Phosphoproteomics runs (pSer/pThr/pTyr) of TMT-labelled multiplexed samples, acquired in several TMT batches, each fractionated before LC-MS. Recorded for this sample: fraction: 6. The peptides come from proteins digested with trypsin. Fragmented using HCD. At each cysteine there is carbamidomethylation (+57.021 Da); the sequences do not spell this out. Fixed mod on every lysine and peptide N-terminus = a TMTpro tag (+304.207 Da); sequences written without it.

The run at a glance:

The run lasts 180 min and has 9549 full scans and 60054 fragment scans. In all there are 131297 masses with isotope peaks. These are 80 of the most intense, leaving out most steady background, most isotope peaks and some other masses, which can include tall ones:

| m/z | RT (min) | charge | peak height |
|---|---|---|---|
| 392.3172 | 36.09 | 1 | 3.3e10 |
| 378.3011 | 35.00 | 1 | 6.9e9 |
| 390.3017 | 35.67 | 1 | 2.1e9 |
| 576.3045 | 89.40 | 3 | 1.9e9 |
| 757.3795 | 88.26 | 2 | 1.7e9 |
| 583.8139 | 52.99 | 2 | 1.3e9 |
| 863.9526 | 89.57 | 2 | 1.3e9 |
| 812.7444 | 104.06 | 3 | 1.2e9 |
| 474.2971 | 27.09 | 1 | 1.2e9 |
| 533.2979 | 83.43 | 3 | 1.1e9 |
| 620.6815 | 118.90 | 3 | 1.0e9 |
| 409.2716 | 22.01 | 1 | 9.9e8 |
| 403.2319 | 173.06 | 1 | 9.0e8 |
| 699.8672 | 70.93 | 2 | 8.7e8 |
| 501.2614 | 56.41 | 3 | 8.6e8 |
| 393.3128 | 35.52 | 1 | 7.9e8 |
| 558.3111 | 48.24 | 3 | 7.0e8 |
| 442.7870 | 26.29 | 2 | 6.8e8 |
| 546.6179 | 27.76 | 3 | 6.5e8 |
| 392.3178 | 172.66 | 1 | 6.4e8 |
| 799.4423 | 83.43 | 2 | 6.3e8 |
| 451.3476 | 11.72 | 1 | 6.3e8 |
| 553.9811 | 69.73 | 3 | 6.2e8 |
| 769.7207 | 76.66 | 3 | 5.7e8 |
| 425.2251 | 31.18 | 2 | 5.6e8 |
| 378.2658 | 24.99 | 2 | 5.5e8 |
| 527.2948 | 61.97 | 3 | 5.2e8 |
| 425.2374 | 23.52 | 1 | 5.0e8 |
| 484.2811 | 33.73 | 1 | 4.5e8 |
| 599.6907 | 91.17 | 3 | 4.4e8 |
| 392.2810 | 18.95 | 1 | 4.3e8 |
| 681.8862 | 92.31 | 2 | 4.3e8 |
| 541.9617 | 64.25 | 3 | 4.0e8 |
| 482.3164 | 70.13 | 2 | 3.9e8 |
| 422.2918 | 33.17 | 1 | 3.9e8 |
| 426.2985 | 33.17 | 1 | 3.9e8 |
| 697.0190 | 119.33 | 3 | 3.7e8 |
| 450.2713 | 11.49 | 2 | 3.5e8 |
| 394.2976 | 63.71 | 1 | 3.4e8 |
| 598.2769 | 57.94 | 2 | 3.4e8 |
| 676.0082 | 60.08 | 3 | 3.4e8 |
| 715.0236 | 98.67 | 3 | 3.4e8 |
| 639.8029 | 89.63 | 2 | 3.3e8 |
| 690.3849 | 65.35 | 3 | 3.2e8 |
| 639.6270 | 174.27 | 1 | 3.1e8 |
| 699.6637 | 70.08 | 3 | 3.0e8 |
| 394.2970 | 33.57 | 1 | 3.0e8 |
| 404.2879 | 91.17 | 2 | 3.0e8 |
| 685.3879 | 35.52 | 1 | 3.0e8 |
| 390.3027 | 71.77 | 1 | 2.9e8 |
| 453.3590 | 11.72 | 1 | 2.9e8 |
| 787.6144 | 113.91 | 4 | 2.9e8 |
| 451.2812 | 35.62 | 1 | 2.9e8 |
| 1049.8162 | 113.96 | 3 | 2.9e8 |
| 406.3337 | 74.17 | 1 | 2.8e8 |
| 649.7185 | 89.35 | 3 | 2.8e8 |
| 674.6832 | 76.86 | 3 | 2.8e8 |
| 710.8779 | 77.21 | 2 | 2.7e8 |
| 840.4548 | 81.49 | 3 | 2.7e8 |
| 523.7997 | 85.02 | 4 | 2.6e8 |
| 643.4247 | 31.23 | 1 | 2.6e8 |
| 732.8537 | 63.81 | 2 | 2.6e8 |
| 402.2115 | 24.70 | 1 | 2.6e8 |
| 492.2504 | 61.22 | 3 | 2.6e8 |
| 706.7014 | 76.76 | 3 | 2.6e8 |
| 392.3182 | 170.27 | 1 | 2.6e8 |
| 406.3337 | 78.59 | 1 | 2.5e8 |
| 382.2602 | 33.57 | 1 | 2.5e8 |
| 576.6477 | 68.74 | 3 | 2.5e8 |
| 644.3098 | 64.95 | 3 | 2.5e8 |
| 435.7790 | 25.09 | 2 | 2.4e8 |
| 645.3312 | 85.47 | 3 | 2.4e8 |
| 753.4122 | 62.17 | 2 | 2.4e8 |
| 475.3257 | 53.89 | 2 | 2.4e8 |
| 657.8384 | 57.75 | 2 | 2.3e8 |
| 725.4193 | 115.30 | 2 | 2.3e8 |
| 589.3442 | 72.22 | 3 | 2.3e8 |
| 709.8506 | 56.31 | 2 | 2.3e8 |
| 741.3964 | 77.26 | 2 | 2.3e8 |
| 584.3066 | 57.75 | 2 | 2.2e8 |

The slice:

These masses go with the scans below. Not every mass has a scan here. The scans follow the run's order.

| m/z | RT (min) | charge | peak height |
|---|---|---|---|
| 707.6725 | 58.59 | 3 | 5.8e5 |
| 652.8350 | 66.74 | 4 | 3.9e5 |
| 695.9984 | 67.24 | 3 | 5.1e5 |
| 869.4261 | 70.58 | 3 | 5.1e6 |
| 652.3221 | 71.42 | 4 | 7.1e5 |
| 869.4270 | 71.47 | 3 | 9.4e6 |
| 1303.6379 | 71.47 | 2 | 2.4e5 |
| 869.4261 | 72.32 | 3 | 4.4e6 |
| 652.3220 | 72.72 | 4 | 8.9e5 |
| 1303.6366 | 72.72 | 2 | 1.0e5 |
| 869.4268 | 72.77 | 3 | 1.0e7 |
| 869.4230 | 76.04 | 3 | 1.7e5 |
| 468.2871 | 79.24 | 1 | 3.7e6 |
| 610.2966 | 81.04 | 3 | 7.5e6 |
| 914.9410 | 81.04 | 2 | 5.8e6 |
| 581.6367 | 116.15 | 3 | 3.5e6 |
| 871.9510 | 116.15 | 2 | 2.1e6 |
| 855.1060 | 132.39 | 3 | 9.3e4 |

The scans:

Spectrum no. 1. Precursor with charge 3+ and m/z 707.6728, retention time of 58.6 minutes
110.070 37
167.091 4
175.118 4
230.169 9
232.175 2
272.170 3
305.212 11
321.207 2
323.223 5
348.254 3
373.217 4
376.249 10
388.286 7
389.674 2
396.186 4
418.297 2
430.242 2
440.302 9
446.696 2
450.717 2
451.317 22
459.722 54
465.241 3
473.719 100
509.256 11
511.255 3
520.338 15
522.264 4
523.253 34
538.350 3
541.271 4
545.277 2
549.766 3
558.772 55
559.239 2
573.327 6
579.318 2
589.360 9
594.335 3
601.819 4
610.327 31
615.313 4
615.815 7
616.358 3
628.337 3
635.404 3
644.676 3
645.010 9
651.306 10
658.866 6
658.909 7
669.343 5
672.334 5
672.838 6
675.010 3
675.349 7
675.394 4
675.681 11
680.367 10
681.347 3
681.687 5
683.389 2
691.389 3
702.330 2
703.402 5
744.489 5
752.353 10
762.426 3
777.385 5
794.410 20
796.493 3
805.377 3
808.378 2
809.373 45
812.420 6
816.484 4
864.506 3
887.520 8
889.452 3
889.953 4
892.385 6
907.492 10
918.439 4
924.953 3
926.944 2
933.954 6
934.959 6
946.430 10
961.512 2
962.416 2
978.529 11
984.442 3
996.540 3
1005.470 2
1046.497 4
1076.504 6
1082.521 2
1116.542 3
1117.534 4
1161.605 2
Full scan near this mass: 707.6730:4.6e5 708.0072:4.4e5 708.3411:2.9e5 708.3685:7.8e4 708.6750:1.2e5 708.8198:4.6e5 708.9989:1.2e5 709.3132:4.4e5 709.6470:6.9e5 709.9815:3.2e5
Top hit: CGETGHVAINCS[Phospho]K, probability 99%
Fragment matches:
ion	m/z
immonium H	110.070
cleaved tag	305.212
y3 2+	389.674
y4 2+	446.696
y1	451.317
b1	465.241
b6 2+	473.719
y2-H3PO4	520.338
b2	522.264
b7 2+	523.253
b8-H2O 2+	549.766
b8 2+	558.772
b9 2+	615.313
b3	651.306
b10 2+	672.334
b10 2+ 13C	672.838
p-H3PO4 3+	675.010
y3-H3PO4	680.367
b4	752.353
y4-H3PO4	794.410
b5	809.373
y4	892.385
y5-H3PO4	907.492
a6	918.439
b6	946.430
y6-H3PO4	978.529
y5	1005.470
y6	1076.504
b8	1116.542

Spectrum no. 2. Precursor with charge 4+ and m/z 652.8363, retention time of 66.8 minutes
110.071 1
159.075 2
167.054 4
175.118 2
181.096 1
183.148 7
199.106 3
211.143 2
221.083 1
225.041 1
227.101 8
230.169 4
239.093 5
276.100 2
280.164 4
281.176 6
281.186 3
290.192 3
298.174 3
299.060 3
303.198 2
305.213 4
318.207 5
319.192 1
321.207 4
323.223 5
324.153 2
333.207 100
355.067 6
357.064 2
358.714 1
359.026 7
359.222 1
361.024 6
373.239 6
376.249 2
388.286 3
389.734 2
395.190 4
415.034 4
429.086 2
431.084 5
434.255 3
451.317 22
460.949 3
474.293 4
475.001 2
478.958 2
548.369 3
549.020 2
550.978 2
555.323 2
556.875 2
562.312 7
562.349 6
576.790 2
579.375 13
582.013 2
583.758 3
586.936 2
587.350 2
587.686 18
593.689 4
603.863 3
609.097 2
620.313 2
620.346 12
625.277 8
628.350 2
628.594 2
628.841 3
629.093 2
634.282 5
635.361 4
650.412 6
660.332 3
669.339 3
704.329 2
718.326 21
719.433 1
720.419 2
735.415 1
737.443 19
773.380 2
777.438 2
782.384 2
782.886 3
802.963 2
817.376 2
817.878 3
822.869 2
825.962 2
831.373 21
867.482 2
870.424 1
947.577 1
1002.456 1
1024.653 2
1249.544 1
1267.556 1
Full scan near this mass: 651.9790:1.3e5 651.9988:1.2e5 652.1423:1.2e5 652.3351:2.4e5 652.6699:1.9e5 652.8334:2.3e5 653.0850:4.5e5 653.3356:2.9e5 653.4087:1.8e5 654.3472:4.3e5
Top hit: SST[Phospho]PSHGQTPAPEPISAQK, probability 45%; or SSTPS[Phospho]HGQTPAPEPISAQK, probability 25%; or SS[Phospho]TPSHGQTPAPEPISAQK, probability 15%; or S[Phospho]STPSHGQTPAPEPISAQK, probability 5%
The peaks do not settle the modification site.
Fragment matches (best match):
ion	m/z
immonium H	110.071
internal PIS-H2O	280.164
y2 2+	290.192
internal PIS	298.174
cleaved tag	305.213
internal PEP	324.153
internal PAPE	395.190
y1	451.317
y6 2+	474.293
b3-H3PO4	562.312
y2-NH3	562.349
y2	579.375
b8 2+	583.758
b9-H2O 2+	625.277
b9 2+	634.282
y3	650.412
b11-H3PO4 2+	669.339
b11 2+	718.326
y4-H2O	719.433
y4-NH3	720.419
y4	737.443
b13-H3PO4 2+	782.384
b13-H3PO4 2+ 13C	782.886
b13 2+	831.373
y6	947.577
b9-H2O	1249.544
b9	1267.556

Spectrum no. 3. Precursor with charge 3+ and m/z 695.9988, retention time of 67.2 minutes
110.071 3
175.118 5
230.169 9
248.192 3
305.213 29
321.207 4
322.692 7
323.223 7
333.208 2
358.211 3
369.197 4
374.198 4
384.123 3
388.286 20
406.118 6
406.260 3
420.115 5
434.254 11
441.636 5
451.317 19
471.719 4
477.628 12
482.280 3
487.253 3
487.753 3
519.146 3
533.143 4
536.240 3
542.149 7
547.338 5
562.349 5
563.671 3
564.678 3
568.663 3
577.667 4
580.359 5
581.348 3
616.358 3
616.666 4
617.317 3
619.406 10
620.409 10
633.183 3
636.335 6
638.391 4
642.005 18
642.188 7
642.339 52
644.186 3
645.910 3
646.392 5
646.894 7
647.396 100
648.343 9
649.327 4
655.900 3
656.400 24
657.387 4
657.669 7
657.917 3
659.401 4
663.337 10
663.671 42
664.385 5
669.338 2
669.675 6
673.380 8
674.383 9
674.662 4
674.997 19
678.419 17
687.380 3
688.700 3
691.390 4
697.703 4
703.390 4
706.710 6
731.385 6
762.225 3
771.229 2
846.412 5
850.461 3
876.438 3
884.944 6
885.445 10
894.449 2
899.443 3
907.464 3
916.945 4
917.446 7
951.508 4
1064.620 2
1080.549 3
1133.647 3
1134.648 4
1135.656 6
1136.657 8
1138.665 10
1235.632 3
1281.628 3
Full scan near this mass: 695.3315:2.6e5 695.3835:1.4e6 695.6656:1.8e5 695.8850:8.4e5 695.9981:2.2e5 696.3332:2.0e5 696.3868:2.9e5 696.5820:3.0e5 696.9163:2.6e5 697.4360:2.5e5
Top hit: RNS[Phospho]AEETWM[Oxidation]VIHGR, probability 75%
Fragment matches:
ion	m/z
immonium H	110.071
y1	175.118
cleaved tag	305.213
b3-H3PO4 2+	322.692
b4-H3PO4 2+	358.211
y3	369.197
b5 2+	471.719
y4	482.280
b6-H3PO4 2+	487.253
b6-H3PO4 2+ 13C	487.753
b6 2+	536.240
y5	581.348
p-H3PO4 3+	663.337
y6-CH4SO	664.385
p-CH4SO 3+	674.662
y7-CH4SO	850.461
y8-CH4SO	951.508
y9-CH4SO	1080.549

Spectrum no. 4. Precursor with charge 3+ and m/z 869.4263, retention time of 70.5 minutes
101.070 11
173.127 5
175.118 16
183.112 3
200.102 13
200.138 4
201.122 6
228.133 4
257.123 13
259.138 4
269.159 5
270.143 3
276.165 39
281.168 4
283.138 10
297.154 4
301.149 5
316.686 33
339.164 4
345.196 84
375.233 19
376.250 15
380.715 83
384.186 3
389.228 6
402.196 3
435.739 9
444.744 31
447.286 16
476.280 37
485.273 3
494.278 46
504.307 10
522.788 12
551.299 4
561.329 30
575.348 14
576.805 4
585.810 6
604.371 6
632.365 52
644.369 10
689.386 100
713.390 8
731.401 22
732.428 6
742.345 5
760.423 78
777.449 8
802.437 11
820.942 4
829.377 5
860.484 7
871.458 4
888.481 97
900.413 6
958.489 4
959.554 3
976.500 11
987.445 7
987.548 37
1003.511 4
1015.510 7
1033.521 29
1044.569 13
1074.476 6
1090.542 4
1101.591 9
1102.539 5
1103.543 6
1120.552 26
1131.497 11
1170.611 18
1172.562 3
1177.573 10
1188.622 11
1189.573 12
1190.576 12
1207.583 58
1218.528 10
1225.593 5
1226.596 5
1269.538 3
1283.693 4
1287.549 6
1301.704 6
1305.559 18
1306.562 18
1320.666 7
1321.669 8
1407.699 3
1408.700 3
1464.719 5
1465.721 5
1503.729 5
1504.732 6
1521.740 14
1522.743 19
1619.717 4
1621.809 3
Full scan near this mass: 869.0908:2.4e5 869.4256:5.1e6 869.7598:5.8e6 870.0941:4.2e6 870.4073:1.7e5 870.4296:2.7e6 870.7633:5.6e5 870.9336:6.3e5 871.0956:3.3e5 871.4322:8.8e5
Top hit: not identified

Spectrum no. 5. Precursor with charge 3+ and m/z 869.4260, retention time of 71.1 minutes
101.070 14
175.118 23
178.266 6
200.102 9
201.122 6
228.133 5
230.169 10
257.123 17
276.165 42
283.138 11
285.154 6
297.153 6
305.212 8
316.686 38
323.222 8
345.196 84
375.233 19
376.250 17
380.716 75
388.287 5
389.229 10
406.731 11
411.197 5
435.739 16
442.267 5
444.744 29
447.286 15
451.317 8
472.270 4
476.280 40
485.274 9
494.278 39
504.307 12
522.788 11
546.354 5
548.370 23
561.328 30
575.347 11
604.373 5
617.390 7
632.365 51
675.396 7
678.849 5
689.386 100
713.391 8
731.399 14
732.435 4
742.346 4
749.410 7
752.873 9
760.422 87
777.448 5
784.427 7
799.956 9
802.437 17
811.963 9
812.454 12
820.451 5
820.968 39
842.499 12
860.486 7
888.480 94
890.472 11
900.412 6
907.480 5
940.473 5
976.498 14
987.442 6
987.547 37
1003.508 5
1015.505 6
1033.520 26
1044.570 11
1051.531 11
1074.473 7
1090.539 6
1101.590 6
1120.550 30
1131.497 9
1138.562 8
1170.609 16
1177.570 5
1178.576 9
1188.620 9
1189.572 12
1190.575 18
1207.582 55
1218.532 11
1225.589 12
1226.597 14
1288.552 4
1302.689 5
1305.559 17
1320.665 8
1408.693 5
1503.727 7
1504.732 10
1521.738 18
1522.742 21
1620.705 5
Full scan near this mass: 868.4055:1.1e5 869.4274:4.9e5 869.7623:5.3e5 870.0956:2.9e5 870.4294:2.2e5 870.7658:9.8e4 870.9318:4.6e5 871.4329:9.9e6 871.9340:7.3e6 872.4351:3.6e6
Top hit: AAGGAGAQVGGSISSGSSASS[Phospho]VTVTR, probability 80%; or AAGGAGAQVGGSISSGSSAS[Phospho]SVTVTR, probability 10%
The peaks do not settle the modification site.
Fragment matches (best match):
ion	m/z
immonium Q	101.070
y1	175.118
internal AQ	200.102
internal SI	201.122
internal QV	228.133
internal GAQ	257.123
y2	276.165
internal QVG	285.154
cleaved tag	305.212
y3	375.233
b1	376.250
b2	447.286
y4	476.280
b3	504.307
b4	561.328
y5	575.347
a5	604.373
b5	632.365
b6	689.386
y7-H3PO4	731.399
y6	742.346
b7	760.422
y8-H3PO4	802.437
a8	860.486
b8	888.480
y8	900.412
y10-H3PO4	976.498
y9	987.442
b9	987.547
y11-H3PO4	1033.520
b10	1044.570
y10	1074.473
b11	1101.590
y12-H3PO4	1120.550
y11	1131.497
b12-H2O	1170.609
b12	1188.620
y13-H3PO4	1207.582
y12	1218.532
y13	1305.559
y14-H3PO4	1320.665
y17-H3PO4	1521.738
y17-H3PO4 13C	1522.742

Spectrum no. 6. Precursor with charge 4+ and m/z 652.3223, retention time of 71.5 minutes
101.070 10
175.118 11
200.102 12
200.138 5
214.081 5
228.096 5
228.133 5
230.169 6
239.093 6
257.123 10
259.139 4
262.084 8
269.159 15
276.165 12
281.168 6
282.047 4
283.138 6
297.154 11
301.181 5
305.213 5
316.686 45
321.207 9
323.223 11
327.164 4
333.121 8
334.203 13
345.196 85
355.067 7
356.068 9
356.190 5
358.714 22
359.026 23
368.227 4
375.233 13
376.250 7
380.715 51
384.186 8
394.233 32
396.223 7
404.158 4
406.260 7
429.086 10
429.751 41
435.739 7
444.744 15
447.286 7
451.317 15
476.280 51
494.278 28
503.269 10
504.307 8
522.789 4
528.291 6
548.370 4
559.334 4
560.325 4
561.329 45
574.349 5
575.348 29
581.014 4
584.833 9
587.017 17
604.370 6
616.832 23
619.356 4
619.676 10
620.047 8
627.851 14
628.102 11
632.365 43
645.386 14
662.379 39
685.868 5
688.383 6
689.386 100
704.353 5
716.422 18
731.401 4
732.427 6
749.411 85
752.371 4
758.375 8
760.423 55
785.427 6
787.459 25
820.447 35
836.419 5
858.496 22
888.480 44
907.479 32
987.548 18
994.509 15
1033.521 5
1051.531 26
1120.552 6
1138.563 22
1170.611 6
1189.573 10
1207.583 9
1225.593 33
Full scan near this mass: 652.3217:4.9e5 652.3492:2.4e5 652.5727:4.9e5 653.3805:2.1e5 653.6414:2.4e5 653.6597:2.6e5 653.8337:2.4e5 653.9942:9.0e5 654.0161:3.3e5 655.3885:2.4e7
Top hit: AAGGAGAQVGGS[Phospho]ISSGSSASSVTVTR, probability 95%; or AAGGAGAQVGGSIS[Phospho]SGSSASSVTVTR, probability 5%
The peaks do not settle the modification site.
Fragment matches (best match):
ion	m/z
immonium Q	101.070
y1	175.118
internal AQ	200.102
internal QV-CO	200.138
internal QV	228.133
internal GAQ	257.123
y2-NH3	259.139
y2	276.165
internal GGS[Phospho]	282.047
cleaved tag	305.213
internal GAQV	356.190
y3	375.233
b1	376.250
b2	447.286
y4	476.280
b3	504.307
b4	561.329
y5	575.348
a5	604.370
b5	632.365
y6	662.379
b6	689.386
y15-H3PO4 2+	704.353
y7-H2O	731.401
a7	732.427
y7	749.411
b7	760.423
y8	820.447
b8	888.480
y9	907.479
b9	987.548
y10	994.509
y11-H2O	1033.521
y11	1051.531
y12-H2O	1120.552
y12	1138.563
b12-H3PO4	1170.611
y13-H2O	1207.583
y13	1225.593

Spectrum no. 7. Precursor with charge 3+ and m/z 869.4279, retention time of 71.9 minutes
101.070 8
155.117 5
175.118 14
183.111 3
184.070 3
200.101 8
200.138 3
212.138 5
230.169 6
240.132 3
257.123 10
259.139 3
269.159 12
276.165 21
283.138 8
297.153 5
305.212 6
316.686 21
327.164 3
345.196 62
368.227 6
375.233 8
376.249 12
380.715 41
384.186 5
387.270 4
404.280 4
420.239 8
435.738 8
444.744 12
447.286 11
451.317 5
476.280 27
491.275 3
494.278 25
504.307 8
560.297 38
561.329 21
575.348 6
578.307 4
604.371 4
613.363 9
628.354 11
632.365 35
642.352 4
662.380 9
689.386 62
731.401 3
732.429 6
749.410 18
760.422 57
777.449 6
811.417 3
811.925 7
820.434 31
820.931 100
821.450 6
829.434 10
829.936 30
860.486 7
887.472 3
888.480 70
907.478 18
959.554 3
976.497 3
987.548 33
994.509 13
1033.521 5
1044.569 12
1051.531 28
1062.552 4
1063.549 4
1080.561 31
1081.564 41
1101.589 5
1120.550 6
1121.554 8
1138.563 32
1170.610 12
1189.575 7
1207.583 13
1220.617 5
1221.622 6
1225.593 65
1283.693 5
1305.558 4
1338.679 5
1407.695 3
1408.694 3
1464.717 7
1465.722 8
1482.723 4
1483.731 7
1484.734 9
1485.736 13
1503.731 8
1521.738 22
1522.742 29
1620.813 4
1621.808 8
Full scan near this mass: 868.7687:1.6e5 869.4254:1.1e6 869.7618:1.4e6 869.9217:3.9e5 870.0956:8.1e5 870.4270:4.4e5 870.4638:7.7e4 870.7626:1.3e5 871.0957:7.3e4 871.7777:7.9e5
Same neutral mass as scan 6, at another charge and at about the same time. The peaks in common include scan 6's y5, y6, y7, y9, y10, y11, y12 and y13.
Top hit: AAGGAGAQVGGS[Phospho]ISSGSSASSVTVTR, probability 99%
Fragment matches:
ion	m/z
immonium Q	101.070
y1	175.118
internal AQ	200.101
internal GAQ	257.123
y2-NH3	259.139
y2	276.165
cleaved tag	305.212
y3	375.233
b1	376.249
b2	447.286
y4	476.280
b3	504.307
b4	561.329
y5	575.348
a5	604.371
b5	632.365
y6	662.380
b6	689.386
y7-H2O	731.401
a7	732.429
y7	749.410
b7	760.422
a8	860.486
b8	888.480
y9	907.478
a9	959.554
y10-H2O	976.497
b9	987.548
y10	994.509
y11-H2O	1033.521
b10	1044.569
y11	1051.531
b11	1101.589
y12-H2O	1120.550
y12-H2O 13C	1121.554
y12	1138.563
b12-H3PO4	1170.610
y13-H2O	1207.583
y13	1225.593
b13-H3PO4	1283.693
y14	1338.679
y15-H3PO4	1407.695
y15-H3PO4 13C	1408.694
y16-H3PO4	1464.717
y16-H3PO4 13C	1465.722
y17-H3PO4	1521.738
y17-H3PO4 13C	1522.742
y18-H3PO4	1620.813

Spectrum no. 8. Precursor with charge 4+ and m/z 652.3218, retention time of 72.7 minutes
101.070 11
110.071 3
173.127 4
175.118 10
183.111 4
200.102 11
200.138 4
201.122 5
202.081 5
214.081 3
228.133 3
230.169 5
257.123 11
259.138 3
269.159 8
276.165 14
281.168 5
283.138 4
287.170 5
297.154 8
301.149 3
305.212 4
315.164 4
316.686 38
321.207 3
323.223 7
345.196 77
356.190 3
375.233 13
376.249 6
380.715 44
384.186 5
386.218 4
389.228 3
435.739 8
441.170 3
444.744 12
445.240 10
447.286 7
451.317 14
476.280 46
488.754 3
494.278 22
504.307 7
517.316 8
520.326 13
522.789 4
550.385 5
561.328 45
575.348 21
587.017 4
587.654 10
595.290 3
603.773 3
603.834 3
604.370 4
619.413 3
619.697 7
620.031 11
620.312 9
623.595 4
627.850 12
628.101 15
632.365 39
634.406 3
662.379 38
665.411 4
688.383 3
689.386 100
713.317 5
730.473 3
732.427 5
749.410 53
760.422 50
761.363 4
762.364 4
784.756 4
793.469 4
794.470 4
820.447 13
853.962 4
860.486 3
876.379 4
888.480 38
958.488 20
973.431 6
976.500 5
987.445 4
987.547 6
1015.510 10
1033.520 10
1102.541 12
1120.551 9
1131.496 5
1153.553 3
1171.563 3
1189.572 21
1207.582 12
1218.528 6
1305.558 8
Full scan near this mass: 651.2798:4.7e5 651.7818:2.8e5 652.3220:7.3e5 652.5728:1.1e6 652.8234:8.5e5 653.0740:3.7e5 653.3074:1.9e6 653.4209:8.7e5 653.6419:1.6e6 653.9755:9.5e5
Same precursor as scan 6. A modification may sit on another residue here, which would move the fragments between the two sites. Recurring here: scan 6's y1, y2, y3, y4, y5, y6, y7 and y8.
Top hit: AAGGAGAQVGGSISSGSS[Phospho]ASSVTVTR, probability 98%
Fragment matches:
ion	m/z
immonium Q	101.070
internal SI-CO	173.127
y1	175.118
internal SI-H2O	183.111
internal AQ	200.102
internal QV-CO	200.138
internal SI	201.122
internal GGS	202.081
internal QV	228.133
internal GAQ	257.123
y2-NH3	259.138
y2	276.165
internal VGGS	301.149
cleaved tag	305.212
internal GGSI	315.164
internal GAQV	356.190
y3	375.233
b1	376.249
y9-H3PO4 2+	445.240
b2	447.286
y4	476.280
y10-H3PO4 2+	488.754
b3	504.307
b4	561.328
y5	575.348
a5	604.370
b5	632.365
y6	662.379
b6	689.386
a7	732.427
y7	749.410
b7	760.422
y8	820.447
a8	860.486
b8	888.480
y10-H3PO4	976.500
y9	987.445
b9	987.547
y11-H3PO4	1033.520
y12-H3PO4	1120.551
y11	1131.496
y13-H3PO4	1207.582
y12	1218.528
y13	1305.558

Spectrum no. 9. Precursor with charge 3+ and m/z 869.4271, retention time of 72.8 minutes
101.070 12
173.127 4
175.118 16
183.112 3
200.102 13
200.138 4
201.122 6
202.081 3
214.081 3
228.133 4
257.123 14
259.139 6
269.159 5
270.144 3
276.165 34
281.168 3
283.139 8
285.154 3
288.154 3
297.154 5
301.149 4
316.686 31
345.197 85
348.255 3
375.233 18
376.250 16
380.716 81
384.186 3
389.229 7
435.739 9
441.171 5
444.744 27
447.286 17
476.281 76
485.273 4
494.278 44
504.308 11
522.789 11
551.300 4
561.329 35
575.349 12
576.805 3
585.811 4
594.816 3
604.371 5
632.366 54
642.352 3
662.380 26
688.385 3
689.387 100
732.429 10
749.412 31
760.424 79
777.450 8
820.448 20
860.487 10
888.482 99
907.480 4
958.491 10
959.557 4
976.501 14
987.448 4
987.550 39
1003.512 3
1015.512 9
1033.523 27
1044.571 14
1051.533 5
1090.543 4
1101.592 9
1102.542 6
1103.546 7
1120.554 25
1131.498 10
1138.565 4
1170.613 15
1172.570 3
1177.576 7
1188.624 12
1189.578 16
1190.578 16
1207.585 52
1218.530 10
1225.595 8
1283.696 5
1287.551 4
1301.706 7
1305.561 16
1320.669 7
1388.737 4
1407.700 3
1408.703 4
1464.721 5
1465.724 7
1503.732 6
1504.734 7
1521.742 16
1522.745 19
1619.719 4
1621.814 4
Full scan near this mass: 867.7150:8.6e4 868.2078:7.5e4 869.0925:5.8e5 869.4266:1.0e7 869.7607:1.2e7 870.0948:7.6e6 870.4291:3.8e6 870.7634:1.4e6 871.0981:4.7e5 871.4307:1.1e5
The same neutral mass as scan 6, at another charge. A modification may sit on another residue here, which would move the fragments between the two sites. Shared peaks include that scan's y1, y2, y3, y4, y5, y6, y7 and y8.
Top hit: AAGGAGAQVGGSISSGSS[Phospho]ASSVTVTR, probability 65%; or AAGGAGAQVGGSISSGS[Phospho]SASSVTVTR, probability 35%
The peaks do not settle the modification site.
Fragment matches (best match):
ion	m/z
immonium Q	101.070
internal SI-CO	173.127
y1	175.118
internal SI-H2O	183.112
internal AQ	200.102
internal QV-CO	200.138
internal SI	201.122
internal GGS	202.081
internal QV	228.133
internal GAQ	257.123
y2-NH3	259.139
internal SIS-H2O	270.144
y2	276.165
internal QVG	285.154
internal SIS	288.154
internal VGGS	301.149
a1	348.255
y3	375.233
b1	376.250
b2	447.286
y4	476.281
b3	504.308
b4	561.329
y5	575.349
a5	604.371
b5	632.366
y6	662.380
b6	689.387
a7	732.429
y7	749.412
b7	760.424
y8	820.448
a8	860.487
b8	888.482
a9	959.557
y10-H3PO4	976.501
y9	987.448
b9	987.550
y11-H3PO4	1033.523
b10	1044.571
b11	1101.592
y12-H3PO4	1120.554
y11	1131.498
b12-H2O	1170.613
b12	1188.624
y13-H3PO4	1207.585
y12	1218.530
b13-H2O	1283.696
y13-H2O	1287.551
b13	1301.706
y13	1305.561
y14-H3PO4	1320.669
b14	1388.737
y15-H3PO4	1407.700
y15-H3PO4 13C	1408.703
y16-H3PO4	1464.721
y16-H3PO4 13C	1465.724
y17-H3PO4	1521.742
y17-H3PO4 13C	1522.745
y17	1619.719

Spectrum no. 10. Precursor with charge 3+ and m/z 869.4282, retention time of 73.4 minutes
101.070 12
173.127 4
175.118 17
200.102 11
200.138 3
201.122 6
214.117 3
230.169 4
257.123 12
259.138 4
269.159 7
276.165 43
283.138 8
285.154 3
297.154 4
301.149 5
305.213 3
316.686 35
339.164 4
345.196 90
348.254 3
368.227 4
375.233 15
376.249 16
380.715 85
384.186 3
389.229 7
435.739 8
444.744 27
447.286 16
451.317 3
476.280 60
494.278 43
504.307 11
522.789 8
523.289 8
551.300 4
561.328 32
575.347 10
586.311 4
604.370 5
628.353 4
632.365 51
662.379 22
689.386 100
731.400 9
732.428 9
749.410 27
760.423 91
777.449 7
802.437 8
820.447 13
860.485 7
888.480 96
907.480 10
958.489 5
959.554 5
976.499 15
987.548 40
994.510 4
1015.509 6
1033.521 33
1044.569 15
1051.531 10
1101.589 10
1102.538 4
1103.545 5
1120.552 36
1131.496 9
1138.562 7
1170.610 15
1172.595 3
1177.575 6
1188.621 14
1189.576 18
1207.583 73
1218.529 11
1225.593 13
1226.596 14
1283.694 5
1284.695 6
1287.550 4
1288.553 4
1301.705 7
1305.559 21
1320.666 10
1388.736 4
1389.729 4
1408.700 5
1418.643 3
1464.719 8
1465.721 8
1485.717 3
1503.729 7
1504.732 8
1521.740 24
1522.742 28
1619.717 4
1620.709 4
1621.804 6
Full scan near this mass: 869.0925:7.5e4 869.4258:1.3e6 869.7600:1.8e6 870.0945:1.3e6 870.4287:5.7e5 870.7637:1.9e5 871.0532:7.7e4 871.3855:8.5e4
The same precursor as scan 7. A modification may sit on another residue here, which would move the fragments between the two sites. The peaks in common include that scan's y1, y2, y3, y4, y5, y6, y7 and y9.
Top hit: AAGGAGAQVGGSISSGS[Phospho]SASSVTVTR, probability 75%; or AAGGAGAQVGGSISS[Phospho]GSSASSVTVTR, probability 15%; or AAGGAGAQVGGSISSGSS[Phospho]ASSVTVTR, probability 5%
The peaks do not settle the modification site.
Fragment matches (best match):
ion	m/z
immonium Q	101.070
internal SI-CO	173.127
y1	175.118
internal AQ	200.102
internal SI	201.122
internal VGG	214.117
internal GAQ	257.123
y2-NH3	259.138
y2	276.165
internal QVG	285.154
internal VGGS	301.149
cleaved tag	305.213
a1	348.254
y3	375.233
b1	376.249
b2	447.286
y4	476.280
b3	504.307
b4	561.328
y5	575.347
a5	604.370
b5	632.365
y6	662.379
b6	689.386
y7-H2O	731.400
a7	732.428
y7	749.410
b7	760.423
y8-H2O	802.437
y8	820.447
a8	860.485
b8	888.480
y9	907.480
a9	959.554
y10-H3PO4	976.499
b9	987.548
y11-H3PO4	1033.521
b10	1044.569
b11	1101.589
y12-H3PO4	1120.552
y11	1131.496
b12-H2O	1170.610
b12	1188.621
y13-H3PO4	1207.583
y12	1218.529
b13-H2O	1283.694
b13-H2O 13C	1284.695
y13-H2O	1287.550
y13-H2O 13C	1288.553
b13	1301.705
y13	1305.559
y14-H3PO4	1320.666
b14	1388.736
b14 13C	1389.729
y14	1418.643
y16-H3PO4	1464.719
y16-H3PO4 13C	1465.721
y17-H3PO4	1521.740
y17-H3PO4 13C	1522.742
y17	1619.717
y17 13C	1620.709

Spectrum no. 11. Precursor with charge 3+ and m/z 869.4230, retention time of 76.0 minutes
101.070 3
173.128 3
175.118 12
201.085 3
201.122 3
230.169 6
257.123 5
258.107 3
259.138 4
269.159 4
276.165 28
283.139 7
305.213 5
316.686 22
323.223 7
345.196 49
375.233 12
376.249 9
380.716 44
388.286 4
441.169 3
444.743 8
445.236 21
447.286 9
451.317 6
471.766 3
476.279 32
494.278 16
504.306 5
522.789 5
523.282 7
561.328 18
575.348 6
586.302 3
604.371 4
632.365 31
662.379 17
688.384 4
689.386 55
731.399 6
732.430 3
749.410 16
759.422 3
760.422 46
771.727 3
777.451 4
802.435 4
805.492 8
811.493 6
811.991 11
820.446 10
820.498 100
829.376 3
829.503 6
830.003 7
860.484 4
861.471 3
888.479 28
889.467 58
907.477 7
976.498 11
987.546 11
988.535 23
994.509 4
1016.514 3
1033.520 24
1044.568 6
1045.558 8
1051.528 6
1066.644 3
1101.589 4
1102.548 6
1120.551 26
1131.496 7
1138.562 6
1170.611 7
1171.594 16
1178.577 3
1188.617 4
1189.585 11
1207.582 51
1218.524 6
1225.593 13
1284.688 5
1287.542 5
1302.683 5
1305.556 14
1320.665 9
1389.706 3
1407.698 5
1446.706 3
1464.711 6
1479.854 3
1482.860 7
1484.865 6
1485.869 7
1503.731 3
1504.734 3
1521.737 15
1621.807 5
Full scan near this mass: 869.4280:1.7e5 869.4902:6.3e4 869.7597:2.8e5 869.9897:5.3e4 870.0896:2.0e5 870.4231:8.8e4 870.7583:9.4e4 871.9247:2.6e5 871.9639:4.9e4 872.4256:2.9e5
Top hit: AAGGAGAQVGGSISSGS[Phospho]SASSVTVTR, probability 50%; or AAGGAGAQVGGSISSGSS[Phospho]ASSVTVTR, probability 35%; or AAGGAGAQVGGSISS[Phospho]GSSASSVTVTR, probability 10%
The peaks do not settle the modification site.
Fragment matches (best match):
ion	m/z
immonium Q	101.070
internal SI-CO	173.128
y1	175.118
internal SI	201.122
internal GAQ	257.123
y2-NH3	259.138
y2	276.165
cleaved tag	305.213
y3	375.233
b1	376.249
y9-H2O 2+	445.236
b2	447.286
y4	476.279
b3	504.306
b4	561.328
y5	575.348
a5	604.371
b5	632.365
y6	662.379
b6	689.386
y7-H2O	731.399
a7	732.430
y7	749.410
b7	760.422
y8-H2O	802.435
y8	820.446
a8	860.484
b8	888.479
y9-H2O	889.467
y9	907.477
y10-H3PO4	976.498
b9	987.546
y11-H3PO4	1033.520
b10	1044.568
b11	1101.589
y12-H3PO4	1120.551
y11	1131.496
b12-H2O	1170.611
b12-NH3	1171.594
b12	1188.617
y13-H3PO4	1207.582
y12	1218.524
b13-NH3	1284.688
y13-H2O	1287.542
y13	1305.556
y14-H3PO4	1320.665
y15-H3PO4	1407.698
y16-H3PO4	1464.711
y17-H3PO4	1521.737

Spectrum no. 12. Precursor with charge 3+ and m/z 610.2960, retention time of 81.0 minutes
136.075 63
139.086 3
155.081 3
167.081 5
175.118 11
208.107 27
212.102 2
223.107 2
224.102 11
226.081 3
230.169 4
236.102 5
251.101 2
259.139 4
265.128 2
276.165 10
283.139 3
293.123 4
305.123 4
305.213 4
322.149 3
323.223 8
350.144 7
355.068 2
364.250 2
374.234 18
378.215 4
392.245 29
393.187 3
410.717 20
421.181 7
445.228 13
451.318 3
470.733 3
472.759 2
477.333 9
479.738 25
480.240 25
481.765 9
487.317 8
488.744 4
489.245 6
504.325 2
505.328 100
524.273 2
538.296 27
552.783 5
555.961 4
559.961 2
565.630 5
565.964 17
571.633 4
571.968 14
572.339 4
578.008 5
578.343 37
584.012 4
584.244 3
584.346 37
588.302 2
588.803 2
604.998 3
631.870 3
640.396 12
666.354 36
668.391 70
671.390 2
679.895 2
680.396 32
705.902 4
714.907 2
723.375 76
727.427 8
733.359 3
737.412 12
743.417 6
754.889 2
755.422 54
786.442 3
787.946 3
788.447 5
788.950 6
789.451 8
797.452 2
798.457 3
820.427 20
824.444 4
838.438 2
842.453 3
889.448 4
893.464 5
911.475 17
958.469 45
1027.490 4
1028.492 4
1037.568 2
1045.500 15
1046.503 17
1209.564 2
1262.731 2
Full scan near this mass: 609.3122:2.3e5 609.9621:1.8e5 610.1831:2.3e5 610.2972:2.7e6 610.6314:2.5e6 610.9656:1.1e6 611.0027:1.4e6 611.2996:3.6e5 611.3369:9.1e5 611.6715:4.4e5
Top hit: SLYSSS[Phospho]PGGAYVTR, probability 99%
Fragment matches:
ion	m/z
immonium Y	136.075
internal PG	155.081
y1	175.118
internal PGG	212.102
internal YS-CO	223.107
internal YS	251.101
y2-NH3	259.139
y2	276.165
internal PGGA	283.139
cleaved tag	305.213
a1	364.250
b1	392.245
y8 2+	410.717
y9-H3PO4 2+	445.228
a2	477.333
b2-H2O	487.317
y10-H3PO4 2+	488.744
b2	505.328
y4	538.296
a3	640.396
y6	666.354
b3	668.391
y7	723.375
a4	727.427
b4-H2O	737.412
b4	755.422
y8	820.427
b5-H2O	824.444
b5	842.453
y9-H3PO4	889.448
b6-H3PO4	911.475

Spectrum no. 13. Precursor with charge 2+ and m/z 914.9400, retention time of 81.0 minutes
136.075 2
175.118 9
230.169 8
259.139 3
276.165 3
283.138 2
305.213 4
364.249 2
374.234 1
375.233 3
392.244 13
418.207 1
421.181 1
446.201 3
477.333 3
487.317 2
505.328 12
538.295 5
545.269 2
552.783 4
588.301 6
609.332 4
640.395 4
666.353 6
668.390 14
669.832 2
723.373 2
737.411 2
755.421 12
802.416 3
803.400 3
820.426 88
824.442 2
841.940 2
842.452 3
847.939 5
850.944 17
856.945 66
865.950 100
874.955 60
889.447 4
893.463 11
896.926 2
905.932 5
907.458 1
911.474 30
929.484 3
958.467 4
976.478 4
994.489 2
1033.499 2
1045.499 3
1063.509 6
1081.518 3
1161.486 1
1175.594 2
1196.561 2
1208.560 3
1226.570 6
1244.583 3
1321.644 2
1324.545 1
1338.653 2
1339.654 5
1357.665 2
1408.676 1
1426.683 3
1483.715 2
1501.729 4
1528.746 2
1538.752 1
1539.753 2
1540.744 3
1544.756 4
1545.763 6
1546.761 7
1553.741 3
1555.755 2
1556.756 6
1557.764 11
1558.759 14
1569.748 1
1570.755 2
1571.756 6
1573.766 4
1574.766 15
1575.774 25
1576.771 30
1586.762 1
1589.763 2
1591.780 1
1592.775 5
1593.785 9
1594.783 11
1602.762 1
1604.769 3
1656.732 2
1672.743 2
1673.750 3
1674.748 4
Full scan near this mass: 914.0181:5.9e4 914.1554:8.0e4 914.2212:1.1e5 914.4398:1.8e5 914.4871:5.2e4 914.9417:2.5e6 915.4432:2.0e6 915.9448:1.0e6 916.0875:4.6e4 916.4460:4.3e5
Same neutral mass as scan 12, in a different charge state and at about the same time. Recurring here: that scan's b4, b5, y1, y2, y4, y6, y7 and y8.
Top hit: SLYSSS[Phospho]PGGAYVTR, probability 95%
Fragment matches:
ion	m/z
immonium Y	136.075
y1	175.118
y2-NH3	259.139
y2	276.165
internal PGGA	283.138
cleaved tag	305.213
a1	364.249
y3	375.233
b1	392.244
internal PGGAY	446.201
a2	477.333
b2-H2O	487.317
b2	505.328
y4	538.295
internal PGGAYV	545.269
y5	609.332
a3	640.395
y6	666.353
b3	668.390
y7	723.373
b4-H2O	737.411
b4	755.421
y8-H2O	802.416
y8-NH3	803.400
y8	820.426
b5-H2O	824.442
b5	842.452
p-H3PO4 2+	865.950
y9-H3PO4	889.447
p-H2O 2+	905.932
b6-H3PO4	911.474
y10-H3PO4	976.478
y11-H3PO4	1063.509
y11	1161.486
y12-H3PO4	1226.570
y12	1324.545
y13-H3PO4	1339.654

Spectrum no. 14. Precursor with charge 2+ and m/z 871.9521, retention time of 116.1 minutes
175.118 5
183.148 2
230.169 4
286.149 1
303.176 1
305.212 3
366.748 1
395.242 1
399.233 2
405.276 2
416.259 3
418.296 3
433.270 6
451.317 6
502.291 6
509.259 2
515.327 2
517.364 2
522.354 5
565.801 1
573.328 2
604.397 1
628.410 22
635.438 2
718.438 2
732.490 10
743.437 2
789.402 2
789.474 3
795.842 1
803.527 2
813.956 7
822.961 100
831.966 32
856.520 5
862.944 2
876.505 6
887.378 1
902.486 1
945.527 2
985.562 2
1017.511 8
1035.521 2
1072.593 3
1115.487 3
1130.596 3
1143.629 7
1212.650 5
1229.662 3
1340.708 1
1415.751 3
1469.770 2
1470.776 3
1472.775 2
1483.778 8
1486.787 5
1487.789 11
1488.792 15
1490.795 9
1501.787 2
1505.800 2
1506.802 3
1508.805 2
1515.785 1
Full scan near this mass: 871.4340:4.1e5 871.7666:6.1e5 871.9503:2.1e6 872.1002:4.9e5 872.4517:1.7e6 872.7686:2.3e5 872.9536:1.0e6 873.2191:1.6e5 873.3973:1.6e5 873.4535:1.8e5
Top hit: QS[Phospho]ASELDLVLQR, probability 99%
Fragment matches:
ion	m/z
y1	175.118
y2-NH3	286.149
y2	303.176
cleaved tag	305.212
y3-NH3	399.233
a1	405.276
y3	416.259
b1	433.270
b2-H3PO4	502.291
y4	515.327
b3-H3PO4	573.328
y5	628.410
y6	743.437
b5-H3PO4	789.402
p-H3PO4 2+	822.961
y7	856.520
p-H2O 2+	862.944
b5	887.378
b6-H3PO4	902.486
y8	985.562
b7-H3PO4	1017.511
y9	1072.593
b7	1115.487
b8-H3PO4	1130.596
y10	1143.629
y11-H3PO4	1212.650
b9-H3PO4	1229.662

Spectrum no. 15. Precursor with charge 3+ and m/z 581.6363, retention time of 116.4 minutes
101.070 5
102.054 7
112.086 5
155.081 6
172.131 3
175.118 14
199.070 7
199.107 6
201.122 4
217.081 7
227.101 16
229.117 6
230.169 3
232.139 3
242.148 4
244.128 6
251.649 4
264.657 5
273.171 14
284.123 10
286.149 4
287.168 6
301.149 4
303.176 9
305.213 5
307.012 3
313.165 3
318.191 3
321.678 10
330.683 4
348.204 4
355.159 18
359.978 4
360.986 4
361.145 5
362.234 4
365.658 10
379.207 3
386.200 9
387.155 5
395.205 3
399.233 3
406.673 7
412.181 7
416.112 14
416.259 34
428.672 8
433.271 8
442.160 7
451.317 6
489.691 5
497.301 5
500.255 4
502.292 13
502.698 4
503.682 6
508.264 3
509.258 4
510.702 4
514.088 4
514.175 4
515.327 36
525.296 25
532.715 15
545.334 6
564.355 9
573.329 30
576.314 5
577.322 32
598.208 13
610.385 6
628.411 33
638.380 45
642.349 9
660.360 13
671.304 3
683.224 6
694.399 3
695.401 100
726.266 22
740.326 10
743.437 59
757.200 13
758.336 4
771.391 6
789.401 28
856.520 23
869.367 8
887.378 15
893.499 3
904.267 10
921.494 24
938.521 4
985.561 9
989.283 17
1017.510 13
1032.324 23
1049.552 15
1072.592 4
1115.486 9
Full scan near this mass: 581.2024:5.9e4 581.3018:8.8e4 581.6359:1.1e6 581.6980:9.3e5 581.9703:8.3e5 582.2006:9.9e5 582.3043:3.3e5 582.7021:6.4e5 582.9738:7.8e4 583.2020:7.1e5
Same neutral mass as scan 14, in a different charge state and at about the same time. The peaks in common include that scan's y2, y3, y4, y5, y6, y7, y8 and y9.
Top hit: QS[Phospho]ASELDLVLQR, probability 99%
Fragment matches:
ion	m/z
immonium Q	101.070
immonium E	102.054
immonium R-NH3	112.086
y1	175.118
y2-NH3	286.149
y2	303.176
cleaved tag	305.213
y3-NH3	399.233
y3	416.259
b1	433.271
b2-H3PO4	502.292
y4	515.327
b3-H3PO4	573.329
y5	628.411
b4-H3PO4	660.360
b3	671.304
b4-H2O	740.326
y6	743.437
b4	758.336
b5-H3PO4	789.401
y7	856.520
b5-H2O	869.367
b5	887.378
y8	985.561
b7-H3PO4	1017.510
y9	1072.592
b7	1115.486

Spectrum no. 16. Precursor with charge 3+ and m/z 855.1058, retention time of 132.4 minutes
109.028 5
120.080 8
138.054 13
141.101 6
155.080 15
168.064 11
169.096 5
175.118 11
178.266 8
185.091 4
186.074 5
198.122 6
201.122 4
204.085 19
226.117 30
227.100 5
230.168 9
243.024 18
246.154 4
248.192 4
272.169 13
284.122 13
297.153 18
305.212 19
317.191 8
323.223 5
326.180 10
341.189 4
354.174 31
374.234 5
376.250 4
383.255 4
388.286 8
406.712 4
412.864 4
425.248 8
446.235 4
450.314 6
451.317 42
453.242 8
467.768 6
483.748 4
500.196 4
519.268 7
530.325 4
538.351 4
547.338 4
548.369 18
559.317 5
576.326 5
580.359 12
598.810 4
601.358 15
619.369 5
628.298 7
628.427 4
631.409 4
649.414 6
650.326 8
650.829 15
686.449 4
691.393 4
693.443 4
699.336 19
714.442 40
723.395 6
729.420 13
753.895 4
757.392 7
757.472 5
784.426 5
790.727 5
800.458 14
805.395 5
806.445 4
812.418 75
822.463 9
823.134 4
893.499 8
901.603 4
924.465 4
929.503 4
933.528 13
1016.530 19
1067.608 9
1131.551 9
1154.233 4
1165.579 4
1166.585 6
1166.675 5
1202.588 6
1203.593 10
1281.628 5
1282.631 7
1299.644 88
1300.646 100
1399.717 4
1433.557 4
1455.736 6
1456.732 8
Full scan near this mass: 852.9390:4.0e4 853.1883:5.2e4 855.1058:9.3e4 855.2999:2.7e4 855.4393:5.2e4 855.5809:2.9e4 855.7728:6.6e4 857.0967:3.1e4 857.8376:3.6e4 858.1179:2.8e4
Top hit: S[Phospho]GVALPGAAGVPADSEAGLLEAAR, probability 95%
Fragment matches:
ion	m/z
y1	175.118
internal PGA	226.117
y2	246.154
internal PAD	284.122
internal PGAA	297.153
cleaved tag	305.212
y3	317.191
internal PGAAG	354.174
y4	446.235
internal PGAAGV	453.242
internal PADSE	500.196
b3-H3PO4	530.325
y5	559.317
b4-H3PO4	601.358
b3	628.298
y13 2+	650.326
b4	699.336
b5-H3PO4	714.442
y7	729.420
a5	784.426
y8	800.458
b5	812.418
y20-NH3 2+	924.465
y9	929.503
y10	1016.530
b10-H3PO4	1067.608
y11	1131.551
b10	1165.579
b11-H3PO4	1166.675
y12	1202.588
y13-H2O	1281.628
y13-H2O 13C	1282.631
y13	1299.644
y13 13C	1300.646
y15	1455.736
y15 13C	1456.732

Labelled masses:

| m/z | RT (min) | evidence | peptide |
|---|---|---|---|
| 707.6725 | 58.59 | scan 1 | CGETGHVAINCS[Phospho]K |
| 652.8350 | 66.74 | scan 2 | SST[Phospho]PSHGQTPAPEPISAQK (site uncertain) |
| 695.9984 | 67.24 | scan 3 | RNS[Phospho]AEETWM[Oxidation]VIHGR (uncertain) |
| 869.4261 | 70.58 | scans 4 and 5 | AAGGAGAQVGGSISSGSSASS[Phospho]VTVTR (site uncertain) |
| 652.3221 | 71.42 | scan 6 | AAGGAGAQVGGS[Phospho]ISSGSSASSVTVTR (site uncertain) |
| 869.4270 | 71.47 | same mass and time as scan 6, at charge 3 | AAGGAGAQVGGS[Phospho]ISSGSSASSVTVTR (site uncertain) |
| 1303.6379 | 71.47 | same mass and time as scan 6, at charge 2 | AAGGAGAQVGGS[Phospho]ISSGSSASSVTVTR (site uncertain) |
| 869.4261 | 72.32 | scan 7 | AAGGAGAQVGGS[Phospho]ISSGSSASSVTVTR |
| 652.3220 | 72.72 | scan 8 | AAGGAGAQVGGSISSGSS[Phospho]ASSVTVTR |
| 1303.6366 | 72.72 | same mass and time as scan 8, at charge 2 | AAGGAGAQVGGSISSGSS[Phospho]ASSVTVTR |
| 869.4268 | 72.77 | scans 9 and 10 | AAGGAGAQVGGSISSGS[Phospho]SASSVTVTR (site uncertain) |
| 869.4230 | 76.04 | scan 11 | AAGGAGAQVGGSISSGS[Phospho]SASSVTVTR (site uncertain) |
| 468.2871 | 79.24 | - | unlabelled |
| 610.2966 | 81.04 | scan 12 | SLYSSS[Phospho]PGGAYVTR |
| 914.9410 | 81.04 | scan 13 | SLYSSS[Phospho]PGGAYVTR |
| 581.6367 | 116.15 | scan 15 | QS[Phospho]ASELDLVLQR |
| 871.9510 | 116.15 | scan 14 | QS[Phospho]ASELDLVLQR |
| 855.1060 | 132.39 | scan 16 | S[Phospho]GVALPGAAGVPADSEAGLLEAAR |